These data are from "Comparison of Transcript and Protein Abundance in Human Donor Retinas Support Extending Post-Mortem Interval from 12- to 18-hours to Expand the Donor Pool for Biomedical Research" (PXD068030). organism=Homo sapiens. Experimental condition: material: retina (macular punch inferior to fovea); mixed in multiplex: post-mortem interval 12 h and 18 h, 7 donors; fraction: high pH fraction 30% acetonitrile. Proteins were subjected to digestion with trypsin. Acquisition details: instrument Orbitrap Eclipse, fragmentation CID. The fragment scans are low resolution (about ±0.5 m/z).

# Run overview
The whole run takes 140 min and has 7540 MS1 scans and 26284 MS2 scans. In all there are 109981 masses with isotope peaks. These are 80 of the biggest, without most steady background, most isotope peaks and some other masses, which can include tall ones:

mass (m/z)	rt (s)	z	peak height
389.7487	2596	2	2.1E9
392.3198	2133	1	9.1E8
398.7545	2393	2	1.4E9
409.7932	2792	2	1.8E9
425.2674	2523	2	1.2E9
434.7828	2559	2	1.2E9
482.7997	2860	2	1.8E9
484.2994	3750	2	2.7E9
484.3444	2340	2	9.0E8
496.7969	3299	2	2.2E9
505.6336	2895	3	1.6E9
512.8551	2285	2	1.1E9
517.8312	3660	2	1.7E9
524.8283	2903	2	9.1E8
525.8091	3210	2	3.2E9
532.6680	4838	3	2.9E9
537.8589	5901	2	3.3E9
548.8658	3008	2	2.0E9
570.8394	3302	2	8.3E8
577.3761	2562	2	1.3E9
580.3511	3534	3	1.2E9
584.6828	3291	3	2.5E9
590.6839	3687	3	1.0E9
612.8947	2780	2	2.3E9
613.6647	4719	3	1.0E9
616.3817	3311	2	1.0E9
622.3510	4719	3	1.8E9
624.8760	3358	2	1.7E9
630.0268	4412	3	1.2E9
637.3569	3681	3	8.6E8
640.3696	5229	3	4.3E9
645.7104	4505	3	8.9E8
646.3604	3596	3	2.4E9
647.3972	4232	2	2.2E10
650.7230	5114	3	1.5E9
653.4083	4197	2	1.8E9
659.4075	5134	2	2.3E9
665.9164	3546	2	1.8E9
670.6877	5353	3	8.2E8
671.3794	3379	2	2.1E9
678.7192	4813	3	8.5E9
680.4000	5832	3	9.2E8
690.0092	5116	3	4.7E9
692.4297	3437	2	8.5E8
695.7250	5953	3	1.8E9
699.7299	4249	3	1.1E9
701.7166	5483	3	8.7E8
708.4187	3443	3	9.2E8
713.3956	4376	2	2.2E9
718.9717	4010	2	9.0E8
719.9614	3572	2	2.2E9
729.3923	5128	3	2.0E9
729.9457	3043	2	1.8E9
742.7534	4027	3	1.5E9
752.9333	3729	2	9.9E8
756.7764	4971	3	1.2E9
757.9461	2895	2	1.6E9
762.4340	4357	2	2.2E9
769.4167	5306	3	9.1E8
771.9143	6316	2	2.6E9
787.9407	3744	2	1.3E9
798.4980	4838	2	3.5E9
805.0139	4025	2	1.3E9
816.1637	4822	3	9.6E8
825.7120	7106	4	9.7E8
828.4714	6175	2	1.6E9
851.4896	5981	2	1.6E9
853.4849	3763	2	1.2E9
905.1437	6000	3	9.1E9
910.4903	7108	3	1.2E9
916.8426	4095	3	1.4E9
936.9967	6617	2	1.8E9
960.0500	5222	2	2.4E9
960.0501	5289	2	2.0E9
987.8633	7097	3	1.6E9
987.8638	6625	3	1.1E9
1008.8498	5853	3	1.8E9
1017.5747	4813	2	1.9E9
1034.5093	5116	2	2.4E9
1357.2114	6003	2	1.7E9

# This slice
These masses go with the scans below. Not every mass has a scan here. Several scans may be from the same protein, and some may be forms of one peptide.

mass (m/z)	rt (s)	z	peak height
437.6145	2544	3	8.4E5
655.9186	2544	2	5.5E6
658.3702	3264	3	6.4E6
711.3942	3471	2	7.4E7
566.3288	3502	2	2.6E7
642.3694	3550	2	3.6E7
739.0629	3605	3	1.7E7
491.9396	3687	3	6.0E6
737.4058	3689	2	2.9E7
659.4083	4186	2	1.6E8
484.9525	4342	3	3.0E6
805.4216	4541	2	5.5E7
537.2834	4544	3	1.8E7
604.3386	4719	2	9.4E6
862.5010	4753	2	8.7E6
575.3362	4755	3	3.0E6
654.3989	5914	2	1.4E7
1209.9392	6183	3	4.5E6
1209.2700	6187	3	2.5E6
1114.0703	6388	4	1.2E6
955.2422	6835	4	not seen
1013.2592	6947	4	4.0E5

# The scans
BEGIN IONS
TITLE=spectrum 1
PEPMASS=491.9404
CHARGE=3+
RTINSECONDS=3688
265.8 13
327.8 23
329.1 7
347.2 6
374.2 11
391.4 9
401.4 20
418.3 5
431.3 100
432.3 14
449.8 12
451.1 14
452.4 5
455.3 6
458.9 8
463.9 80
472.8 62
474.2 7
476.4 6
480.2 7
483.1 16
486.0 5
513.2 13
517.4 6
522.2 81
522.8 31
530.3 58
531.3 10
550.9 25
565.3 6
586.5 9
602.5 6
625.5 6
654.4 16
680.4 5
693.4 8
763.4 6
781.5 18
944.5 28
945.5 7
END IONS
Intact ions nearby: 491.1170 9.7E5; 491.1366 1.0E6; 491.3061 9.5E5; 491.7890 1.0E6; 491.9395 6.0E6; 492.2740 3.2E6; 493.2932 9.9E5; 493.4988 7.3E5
Best hit: [+304.2071]-IFDTYVGAQR, confident, 99%
Protein: ELMO domain-containing protein 2 (ELMOD2, Q8IZ81)
Peaks accounted for: y5²⁺ = 265.8, y6²⁺ = 347.2, y3 = 374.2, b4²⁺ = 391.4, b1 = 418.3, y4 = 431.3, y4 M+1 = 432.3, y8²⁺ = 455.3, b5-H2O²⁺ = 463.9, b5²⁺ = 472.8, p-H2O³⁺ = 486.0, b6²⁺ = 522.2, y5 = 530.3, y5 M+1 = 531.3, b7²⁺ = 550.9, b2 = 565.3, b8²⁺ = 586.5, b3 = 680.4, y6 = 693.4, b4-H2O = 763.4, b4 = 781.5, b5 = 944.5, b5 M+1 = 945.5

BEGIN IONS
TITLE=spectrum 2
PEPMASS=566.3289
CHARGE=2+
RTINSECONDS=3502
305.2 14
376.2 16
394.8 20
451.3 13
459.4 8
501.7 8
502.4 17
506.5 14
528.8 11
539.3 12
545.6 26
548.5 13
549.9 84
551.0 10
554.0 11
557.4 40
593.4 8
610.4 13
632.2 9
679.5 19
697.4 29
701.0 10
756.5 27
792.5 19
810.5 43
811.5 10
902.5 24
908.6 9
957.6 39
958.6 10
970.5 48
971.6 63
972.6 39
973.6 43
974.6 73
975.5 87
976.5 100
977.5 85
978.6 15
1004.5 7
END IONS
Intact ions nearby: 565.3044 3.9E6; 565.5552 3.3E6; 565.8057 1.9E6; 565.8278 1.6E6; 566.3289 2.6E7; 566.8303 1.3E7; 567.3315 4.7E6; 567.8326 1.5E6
Best hit: [+304.2071]-AYASLFR, confident, 99%
Protein: Retinal-specific phospholipid-transporting ATPase ABCA4 (ABCA4, P78363)
Peaks accounted for: y2-NH3 = 305.2, b1 = 376.2, b2 = 539.3, p-H2O²⁺ = 557.4, y5 = 593.4, b3 = 610.4, b4 = 697.4, y6 = 756.5, b5-H2O = 792.5, b5 = 810.5, b5 M+1 = 811.5, b6 = 957.6, b6 M+1 = 958.6

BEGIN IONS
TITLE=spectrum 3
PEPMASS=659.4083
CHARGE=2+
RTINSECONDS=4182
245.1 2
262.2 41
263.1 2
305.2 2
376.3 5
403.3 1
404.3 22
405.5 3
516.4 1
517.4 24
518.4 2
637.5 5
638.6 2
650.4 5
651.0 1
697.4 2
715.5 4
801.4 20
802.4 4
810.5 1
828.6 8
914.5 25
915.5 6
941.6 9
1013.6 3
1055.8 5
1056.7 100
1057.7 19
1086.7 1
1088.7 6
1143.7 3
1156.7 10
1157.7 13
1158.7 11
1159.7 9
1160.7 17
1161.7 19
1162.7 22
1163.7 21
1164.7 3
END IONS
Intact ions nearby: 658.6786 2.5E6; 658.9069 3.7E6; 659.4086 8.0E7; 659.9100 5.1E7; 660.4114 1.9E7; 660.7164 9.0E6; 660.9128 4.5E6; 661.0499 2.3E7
Best hit: [+304.2071]-VLPTLLDSR, confident, 99%
Protein: Retinal-specific phospholipid-transporting ATPase ABCA4 (ABCA4, P78363)
Peaks accounted for: y2-NH3 = 245.1, y2 = 262.2, a1 = 376.3, b1 = 404.3, b2 = 517.4, b2 M+1 = 518.4, p-H2O²⁺ = 650.4, b4-H2O = 697.4, b4 = 715.5, y7 = 801.4, y7 M+1 = 802.4, b5-H2O = 810.5, b5 = 828.6, y8 = 914.5, y8 M+1 = 915.5, b6 = 941.6, b7 = 1056.7, b7 M+1 = 1057.7, b8 = 1143.7

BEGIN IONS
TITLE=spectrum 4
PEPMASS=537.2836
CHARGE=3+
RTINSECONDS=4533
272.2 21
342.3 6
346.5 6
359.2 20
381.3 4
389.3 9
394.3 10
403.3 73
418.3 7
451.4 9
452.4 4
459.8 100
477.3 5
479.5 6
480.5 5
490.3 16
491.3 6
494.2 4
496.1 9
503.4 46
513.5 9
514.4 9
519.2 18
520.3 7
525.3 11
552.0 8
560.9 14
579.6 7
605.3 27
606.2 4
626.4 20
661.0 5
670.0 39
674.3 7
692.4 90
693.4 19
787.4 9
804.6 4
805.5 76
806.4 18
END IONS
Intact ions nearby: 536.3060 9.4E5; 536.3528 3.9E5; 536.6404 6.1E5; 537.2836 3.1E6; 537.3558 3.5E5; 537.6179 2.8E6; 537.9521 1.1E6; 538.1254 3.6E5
Best hit: [+304.2071]-SWGGILSDMSPR, confident, 99%
Protein: Retinal-specific phospholipid-transporting ATPase ABCA4 (ABCA4, P78363)
Peaks accounted for: y2 = 272.2, y3-NH3 = 342.3, y3 = 359.2, y7²⁺ = 403.3, y8²⁺ or b6²⁺ = 459.8, y4 = 490.3, y4 M+1 = 491.3, b7²⁺ = 503.4, b8-H2O²⁺ = 552.0, b8²⁺ = 560.9, y5 = 605.3, y5 M+1 = 606.2, b9²⁺ = 626.4, b10-H2O²⁺ = 661.0, b10²⁺ = 670.0, y6 or b4 = 692.4, b5-H2O or y7-H2O = 787.4, b5 or y7 = 805.5

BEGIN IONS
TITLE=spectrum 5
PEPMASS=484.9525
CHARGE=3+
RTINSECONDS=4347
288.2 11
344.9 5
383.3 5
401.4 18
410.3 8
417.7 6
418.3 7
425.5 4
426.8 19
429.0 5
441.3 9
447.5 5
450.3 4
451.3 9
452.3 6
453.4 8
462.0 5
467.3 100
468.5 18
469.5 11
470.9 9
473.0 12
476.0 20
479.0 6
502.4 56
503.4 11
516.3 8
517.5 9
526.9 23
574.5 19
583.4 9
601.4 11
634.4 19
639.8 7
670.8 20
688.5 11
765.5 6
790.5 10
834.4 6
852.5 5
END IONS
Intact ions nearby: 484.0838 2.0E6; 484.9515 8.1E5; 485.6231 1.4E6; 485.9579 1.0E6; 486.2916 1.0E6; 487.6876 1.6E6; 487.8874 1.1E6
Best hit: [+304.2071]-LSEMSVTLLR, confident, 99%
Protein: Kinesin-like protein KIF1A (KIF1A, Q12756)
Peaks accounted for: y2 = 288.2, y6²⁺ = 344.9, y3 = 401.4, y7²⁺ = 410.3, b1 = 418.3, b5²⁺ = 426.8, b6-H2O²⁺ = 467.3, p-H2O³⁺ = 479.0, y4 = 502.4, y4 M+1 = 503.4, b7²⁺ = 526.9, b8-H2O²⁺ = 574.5, b8²⁺ or y5-H2O = 583.4, y5 = 601.4, b3 = 634.4, y6 = 688.5, b4 = 765.5, b5-H2O = 834.4, b5 = 852.5

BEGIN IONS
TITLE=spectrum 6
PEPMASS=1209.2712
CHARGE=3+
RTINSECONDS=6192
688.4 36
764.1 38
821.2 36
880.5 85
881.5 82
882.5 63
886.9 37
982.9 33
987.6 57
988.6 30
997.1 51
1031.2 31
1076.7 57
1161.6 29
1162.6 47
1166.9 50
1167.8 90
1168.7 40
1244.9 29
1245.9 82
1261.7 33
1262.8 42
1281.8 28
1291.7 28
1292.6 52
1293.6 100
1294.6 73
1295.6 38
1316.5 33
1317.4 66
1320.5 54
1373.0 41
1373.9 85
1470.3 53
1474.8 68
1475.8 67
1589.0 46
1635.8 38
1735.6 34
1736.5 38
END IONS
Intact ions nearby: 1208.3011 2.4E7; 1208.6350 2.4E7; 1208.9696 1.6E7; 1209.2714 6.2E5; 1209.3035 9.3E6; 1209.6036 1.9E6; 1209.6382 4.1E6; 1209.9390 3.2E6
Best hit: [+304.2071]-SILTNISEVHQNMGYC[+57.0215]PQFDAIDELLTGR, fairly confident, 90%
Protein: Retinal-specific phospholipid-transporting ATPase ABCA4 (ABCA4, P78363)
Peaks accounted for: y6 = 688.4, b11²⁺ = 764.1, b12²⁺ = 821.2, y9 = 987.6, y9 M+1 = 988.6, b16²⁺ = 1076.7, b8 = 1162.6, b9-NH3 = 1244.9, b9 = 1261.7, b19²⁺ = 1262.8, b20²⁺ = 1320.5, y13 = 1474.8, y13 M+1 = 1475.8

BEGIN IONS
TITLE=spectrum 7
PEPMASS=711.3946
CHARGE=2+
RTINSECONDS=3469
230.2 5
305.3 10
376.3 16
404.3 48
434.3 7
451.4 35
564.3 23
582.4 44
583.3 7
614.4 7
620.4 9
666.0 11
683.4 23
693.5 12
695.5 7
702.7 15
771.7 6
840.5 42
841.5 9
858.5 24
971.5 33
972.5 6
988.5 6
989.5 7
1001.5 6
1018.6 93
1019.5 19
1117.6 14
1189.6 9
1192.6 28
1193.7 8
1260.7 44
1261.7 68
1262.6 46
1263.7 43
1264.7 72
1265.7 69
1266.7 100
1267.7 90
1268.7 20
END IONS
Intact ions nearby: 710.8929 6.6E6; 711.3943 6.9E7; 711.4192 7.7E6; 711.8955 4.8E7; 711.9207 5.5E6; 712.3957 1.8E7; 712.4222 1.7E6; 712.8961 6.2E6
Best hit: [+304.2071]-TAHFLPM[+15.9949]AIT, tentative, 50%
Protein: Fibroblast growth factor 7 (FGF7, P21781), if the peptide is right
Peaks accounted for: y4-NH3 = 434.3, y4 = 451.4, b3 = 614.4, p-H2O²⁺ = 702.7, b6 = 971.5, b6 M+1 = 972.5, b8 = 1189.6

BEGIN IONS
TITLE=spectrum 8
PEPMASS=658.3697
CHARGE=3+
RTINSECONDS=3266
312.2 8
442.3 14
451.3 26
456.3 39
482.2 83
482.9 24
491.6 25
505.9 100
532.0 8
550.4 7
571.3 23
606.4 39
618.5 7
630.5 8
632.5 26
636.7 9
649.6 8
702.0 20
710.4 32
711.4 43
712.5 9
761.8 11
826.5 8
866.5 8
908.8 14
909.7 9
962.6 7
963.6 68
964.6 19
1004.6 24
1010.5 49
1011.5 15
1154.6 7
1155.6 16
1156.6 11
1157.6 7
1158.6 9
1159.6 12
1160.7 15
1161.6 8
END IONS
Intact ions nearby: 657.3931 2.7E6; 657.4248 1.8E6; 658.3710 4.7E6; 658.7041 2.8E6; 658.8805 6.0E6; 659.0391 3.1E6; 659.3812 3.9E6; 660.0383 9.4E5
Best hit: [+304.2071]-EHPGWVPGVC[+57.0215]VK[+304.2071], confident, 99%
Protein: Retinal-specific phospholipid-transporting ATPase ABCA4 (ABCA4, P78363)
Peaks accounted for: y1 = 451.3, b5²⁺ = 456.3, y6²⁺ = 482.2, b6²⁺ = 505.9, y7²⁺ = 532.0, y2 = 550.4, b2 = 571.3, b9²⁺ = 632.5, y10²⁺ = 702.0, y3 = 710.4, y5 = 866.5, y6 = 963.6, y6 M+1 = 964.6, b6 = 1010.5, b6 M+1 = 1011.5

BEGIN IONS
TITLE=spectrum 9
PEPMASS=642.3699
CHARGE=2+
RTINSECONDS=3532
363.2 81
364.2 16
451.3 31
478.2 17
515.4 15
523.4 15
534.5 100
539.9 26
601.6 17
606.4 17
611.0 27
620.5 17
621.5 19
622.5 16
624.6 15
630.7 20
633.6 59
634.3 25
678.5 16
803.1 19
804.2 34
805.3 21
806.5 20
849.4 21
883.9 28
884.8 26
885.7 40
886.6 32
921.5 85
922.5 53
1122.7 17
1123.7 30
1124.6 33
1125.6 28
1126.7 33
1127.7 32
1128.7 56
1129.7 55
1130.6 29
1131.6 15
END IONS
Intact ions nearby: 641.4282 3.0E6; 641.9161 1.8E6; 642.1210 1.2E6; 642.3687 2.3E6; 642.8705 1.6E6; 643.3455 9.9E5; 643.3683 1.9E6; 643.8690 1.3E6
Best hit: [+304.2071]-AFLGIDSTR, fairly confident, 85%
Protein: Retinal-specific phospholipid-transporting ATPase ABCA4 (ABCA4, P78363)
Peaks accounted for: y3 = 363.2, y3 M+1 = 364.2, y4 = 478.2, b2 = 523.4, p-H2O²⁺ = 633.6, b6 = 921.5, b6 M+1 = 922.5

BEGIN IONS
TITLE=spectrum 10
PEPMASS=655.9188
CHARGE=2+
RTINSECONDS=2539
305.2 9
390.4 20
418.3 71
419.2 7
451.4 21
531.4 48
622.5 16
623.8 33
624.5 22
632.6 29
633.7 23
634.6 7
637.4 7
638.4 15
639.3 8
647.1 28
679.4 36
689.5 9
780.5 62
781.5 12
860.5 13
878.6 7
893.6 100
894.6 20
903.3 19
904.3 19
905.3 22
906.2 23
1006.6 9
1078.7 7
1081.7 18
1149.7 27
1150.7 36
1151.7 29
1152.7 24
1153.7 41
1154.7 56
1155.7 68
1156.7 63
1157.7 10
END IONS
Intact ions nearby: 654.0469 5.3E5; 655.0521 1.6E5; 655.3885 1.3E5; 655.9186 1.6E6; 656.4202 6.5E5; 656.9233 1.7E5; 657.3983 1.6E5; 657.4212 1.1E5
Best hit: [+304.2071]-IITGGNK[+304.2071], confident, 98%
Protein: Retinal-specific phospholipid-transporting ATPase ABCA4 (ABCA4, P78363)
Peaks accounted for: a1 = 390.4, b1 = 418.3, b1 M+1 = 419.2, y1 = 451.4, b2 = 531.4, y3 = 622.5, b3 = 632.6, p-H2O²⁺ = 647.1, y4 = 679.4, b4 = 689.5, y5 = 780.5, y5 M+1 = 781.5, b6 = 860.5, y6 = 893.6, y6 M+1 = 894.6

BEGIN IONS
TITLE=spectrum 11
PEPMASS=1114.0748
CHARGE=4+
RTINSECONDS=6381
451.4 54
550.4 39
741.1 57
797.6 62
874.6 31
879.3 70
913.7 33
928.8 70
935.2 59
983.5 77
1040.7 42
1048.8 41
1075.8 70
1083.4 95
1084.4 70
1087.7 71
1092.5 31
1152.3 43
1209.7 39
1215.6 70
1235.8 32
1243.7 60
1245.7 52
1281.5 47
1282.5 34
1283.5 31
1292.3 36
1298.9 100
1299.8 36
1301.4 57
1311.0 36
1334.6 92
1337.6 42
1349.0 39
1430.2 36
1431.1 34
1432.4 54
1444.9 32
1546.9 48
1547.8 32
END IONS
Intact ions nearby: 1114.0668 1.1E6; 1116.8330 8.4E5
Best hit: none found

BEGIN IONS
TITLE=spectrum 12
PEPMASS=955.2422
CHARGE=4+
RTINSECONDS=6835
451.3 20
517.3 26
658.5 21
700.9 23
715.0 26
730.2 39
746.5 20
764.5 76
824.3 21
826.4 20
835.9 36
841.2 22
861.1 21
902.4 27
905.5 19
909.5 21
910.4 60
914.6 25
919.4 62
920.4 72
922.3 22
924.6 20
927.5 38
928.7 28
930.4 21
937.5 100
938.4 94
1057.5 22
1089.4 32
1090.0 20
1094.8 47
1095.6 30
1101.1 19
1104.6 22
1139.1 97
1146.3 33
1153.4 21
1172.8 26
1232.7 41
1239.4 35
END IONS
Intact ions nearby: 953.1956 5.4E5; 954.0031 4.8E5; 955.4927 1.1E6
Best hit: [+304.2071]-LVNQYLEC[+47.9847]LVLDK[+304.2071]FESYNDETQLTQR, doubtful, 35%
Protein: Retinal-specific phospholipid-transporting ATPase ABCA4 (ABCA4, P78363), if the peptide is right
Peaks accounted for: y4 or b2 = 517.3, b8²⁺ = 658.5, b9²⁺ = 715.0, y6 = 746.5, y16³⁺ or b10²⁺ = 764.5, b5-NH3 = 905.5, b5 = 922.3, y15²⁺ = 1089.4, b13²⁺ = 1094.8, y9 = 1104.6, y16²⁺ = 1146.3, b15²⁺ = 1232.7

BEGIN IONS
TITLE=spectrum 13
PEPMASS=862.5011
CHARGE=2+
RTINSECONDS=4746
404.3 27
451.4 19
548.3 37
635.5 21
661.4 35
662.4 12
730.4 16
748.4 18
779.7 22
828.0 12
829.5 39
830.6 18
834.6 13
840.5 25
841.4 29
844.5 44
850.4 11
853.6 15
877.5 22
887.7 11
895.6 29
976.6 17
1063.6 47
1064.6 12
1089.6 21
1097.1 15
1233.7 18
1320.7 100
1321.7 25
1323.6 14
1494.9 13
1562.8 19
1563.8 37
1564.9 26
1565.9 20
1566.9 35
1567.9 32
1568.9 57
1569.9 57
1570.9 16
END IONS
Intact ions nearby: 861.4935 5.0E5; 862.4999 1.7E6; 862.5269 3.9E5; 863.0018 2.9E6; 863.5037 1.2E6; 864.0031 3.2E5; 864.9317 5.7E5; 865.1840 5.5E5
Best hit: [+304.2071]-VSGISFPTTELLR, confident, 99%
Protein: Threonine--tRNA ligase, mitochondrial (TARS2, Q9BW92)
Peaks accounted for: b1 = 404.3, b3 = 548.3, b4 = 661.4, b4 M+1 = 662.4, b5-H2O = 730.4, b5 = 748.4, y7 = 829.5, y7 M+1 = 830.6, p-H2O²⁺ = 853.6, b6-H2O = 877.5, b6 = 895.6, y8 = 976.6, y9 = 1063.6, y9 M+1 = 1064.6, y11 = 1233.7, y12 = 1320.7, y12 M+1 = 1321.7, b10 = 1323.6

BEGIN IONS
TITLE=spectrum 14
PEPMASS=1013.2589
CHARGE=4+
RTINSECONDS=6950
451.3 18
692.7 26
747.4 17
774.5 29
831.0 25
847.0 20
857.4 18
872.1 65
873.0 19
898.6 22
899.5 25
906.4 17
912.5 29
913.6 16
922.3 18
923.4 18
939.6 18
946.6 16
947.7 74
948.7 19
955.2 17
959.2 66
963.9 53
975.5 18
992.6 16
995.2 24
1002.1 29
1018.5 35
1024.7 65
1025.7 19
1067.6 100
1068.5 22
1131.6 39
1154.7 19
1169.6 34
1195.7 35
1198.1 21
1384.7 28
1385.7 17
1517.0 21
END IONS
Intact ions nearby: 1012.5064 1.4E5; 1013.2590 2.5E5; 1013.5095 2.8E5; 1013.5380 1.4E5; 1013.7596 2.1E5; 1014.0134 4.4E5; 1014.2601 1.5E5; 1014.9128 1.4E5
Best hit: [+304.2071]-SQVQAEAPVGIYLQQMPYPC[+57.0215]FVDDSFM[+15.9949]IILNR, fairly confident, 90%
Protein: Retinal-specific phospholipid-transporting ATPase ABCA4 (ABCA4, P78363)
Peaks accounted for: b4 = 747.4, b12²⁺ = 774.5, b13²⁺ = 831.0, y14²⁺ = 872.1, y7 = 922.3, b6 = 947.7, b6 M+1 = 948.7, b15²⁺ = 959.2, y16²⁺ = 1002.1, b7 = 1018.5, b16²⁺ = 1024.7, y17²⁺ = 1067.6, y18²⁺ = 1131.6, b18²⁺ = 1154.7, y19²⁺ = 1195.7, b11 = 1384.7, b11 M+1 = 1385.7, y25²⁺ = 1517.0

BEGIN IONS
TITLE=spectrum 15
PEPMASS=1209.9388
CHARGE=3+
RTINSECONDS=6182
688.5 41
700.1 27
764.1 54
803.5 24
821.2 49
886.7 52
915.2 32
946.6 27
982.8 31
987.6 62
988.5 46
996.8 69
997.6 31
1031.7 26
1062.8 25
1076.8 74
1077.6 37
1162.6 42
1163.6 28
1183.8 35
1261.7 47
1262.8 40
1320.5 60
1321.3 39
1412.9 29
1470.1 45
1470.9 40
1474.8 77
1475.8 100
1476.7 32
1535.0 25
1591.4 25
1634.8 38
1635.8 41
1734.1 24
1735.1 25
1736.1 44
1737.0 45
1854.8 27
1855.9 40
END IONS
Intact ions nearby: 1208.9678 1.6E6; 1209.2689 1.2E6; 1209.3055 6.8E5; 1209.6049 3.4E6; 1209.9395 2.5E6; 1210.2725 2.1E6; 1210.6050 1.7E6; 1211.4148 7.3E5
Best hit: [+304.2071]-SILTNISEVHQN[+0.9840]MGYC[+57.0215]PQFDAIDELLTGR with an M+1 precursor, tentative, 50%; [+304.2071]-SILTNISEVHQNMGYC[+57.0215]PQFDAIDELLTGR with an M+2 precursor, doubtful, 15%; [+304.2071]-SILTNISEVHQNMGYC[+57.0215]PQ[+0.9840]FDAIDELLTGR with an M+1 precursor, doubtful, 10%; [+304.2071]-SILTNISEVHQ[+0.9840]NMGYC[+57.0215]PQFDAIDELLTGR with an M+1 precursor, doubtful, 10%
The 1 Da shift has two readings: isotope or deamidation.
Protein: Retinal-specific phospholipid-transporting ATPase ABCA4 (ABCA4, P78363)
Peaks accounted for (top candidate): y6 = 688.5, b10²⁺ = 700.1, b11²⁺ = 764.1, y7 = 803.5, b6 = 946.6, y9 = 987.6, y9 M+1 = 988.5, b15²⁺ = 996.8, b16²⁺ = 1076.8, b8 = 1162.6, b8 M+1 = 1163.6, y20²⁺ = 1183.8, b9 = 1261.7, b9 M+1 = 1262.8, b20²⁺ = 1320.5, b22²⁺ = 1412.9, b23²⁺ = 1470.1, y13 = 1474.8, b24²⁺ = 1535.0, b25²⁺ = 1591.4, y14 = 1634.8, y14 M+1 = 1635.8, y16 = 1854.8

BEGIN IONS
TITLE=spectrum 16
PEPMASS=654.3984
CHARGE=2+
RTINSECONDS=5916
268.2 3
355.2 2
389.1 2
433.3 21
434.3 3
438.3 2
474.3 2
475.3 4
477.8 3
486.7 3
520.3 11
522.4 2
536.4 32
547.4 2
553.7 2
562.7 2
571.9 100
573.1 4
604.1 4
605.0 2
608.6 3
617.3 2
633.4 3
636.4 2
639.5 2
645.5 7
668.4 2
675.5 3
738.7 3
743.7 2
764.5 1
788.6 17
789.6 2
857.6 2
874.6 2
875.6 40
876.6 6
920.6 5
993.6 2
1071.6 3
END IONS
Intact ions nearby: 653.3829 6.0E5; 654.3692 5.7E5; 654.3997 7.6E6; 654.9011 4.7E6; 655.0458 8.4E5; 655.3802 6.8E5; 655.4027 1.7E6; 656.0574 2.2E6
Best hit: [+304.2071]-AVSLLSPVAF, confident, 99%
Protein: Retinal-specific phospholipid-transporting ATPase ABCA4 (ABCA4, P78363)
Peaks accounted for: y4 = 433.3, y4 M+1 = 434.3, b2 = 475.3, y5 = 520.3, y6 = 633.4, p-H2O²⁺ = 645.5, b4 = 675.5, b5 = 788.6, b5 M+1 = 789.6, b6-H2O = 857.6, b6 = 875.6, b6 M+1 = 876.6, b8 = 1071.6

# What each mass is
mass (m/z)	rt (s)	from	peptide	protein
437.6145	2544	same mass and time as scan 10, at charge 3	[+304.2071]-IITGGNK[+304.2071]	ABCA4
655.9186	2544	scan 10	[+304.2071]-IITGGNK[+304.2071]	ABCA4
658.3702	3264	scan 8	[+304.2071]-EHPGWVPGVC[+57.0215]VK[+304.2071]	ABCA4
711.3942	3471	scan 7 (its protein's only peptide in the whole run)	[+304.2071]-TAHFLPM[+15.9949]AIT (only a guess)	FGF7, if the peptide is right (rests on one peptide)
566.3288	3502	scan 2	[+304.2071]-AYASLFR	ABCA4
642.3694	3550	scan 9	[+304.2071]-AFLGIDSTR	ABCA4
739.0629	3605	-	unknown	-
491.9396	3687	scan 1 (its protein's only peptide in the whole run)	[+304.2071]-IFDTYVGAQR	ELMOD2 (rests on one peptide)
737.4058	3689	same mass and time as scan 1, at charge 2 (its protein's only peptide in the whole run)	[+304.2071]-IFDTYVGAQR	ELMOD2 (rests on one peptide)
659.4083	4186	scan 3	[+304.2071]-VLPTLLDSR	ABCA4
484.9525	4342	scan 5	[+304.2071]-LSEMSVTLLR	KIF1A
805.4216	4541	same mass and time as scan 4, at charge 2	[+304.2071]-SWGGILSDMSPR	ABCA4
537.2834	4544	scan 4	[+304.2071]-SWGGILSDMSPR	ABCA4
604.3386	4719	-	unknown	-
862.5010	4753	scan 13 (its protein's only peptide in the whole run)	[+304.2071]-VSGISFPTTELLR	TARS2 (rests on one peptide)
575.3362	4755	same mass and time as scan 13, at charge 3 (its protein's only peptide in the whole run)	[+304.2071]-VSGISFPTTELLR	TARS2 (rests on one peptide)
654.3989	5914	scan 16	[+304.2071]-AVSLLSPVAF	ABCA4
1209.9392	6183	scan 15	[+304.2071]-SILTNISEVHQN[+0.9840]MGYC[+57.0215]PQFDAIDELLTGR with an M+1 precursor (uncertain)	ABCA4
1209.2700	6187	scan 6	[+304.2071]-SILTNISEVHQNMGYC[+57.0215]PQFDAIDELLTGR	ABCA4
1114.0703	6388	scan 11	unknown	-
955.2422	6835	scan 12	[+304.2071]-LVNQYLEC[+47.9847]LVLDK[+304.2071]FESYNDETQLTQR (only a guess)	ABCA4, if the peptide is right
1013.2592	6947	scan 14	[+304.2071]-SQVQAEAPVGIYLQQMPYPC[+57.0215]FVDDSFM[+15.9949]IILNR	ABCA4

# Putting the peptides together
- Scans 2, 3, 4, 6, 8, 9, 10, 14, 15 and 16: 9 peptides of Retinal-specific phospholipid-transporting ATPase ABCA4 (ABCA4, P78363). These scans cover residues 256-264, 272-283, 347-355, 622-653, 793-802, 921-932, 1242-1248, 1928-1934 and 2002-2030 of its 2273 residues. Scan 12 may belong here too.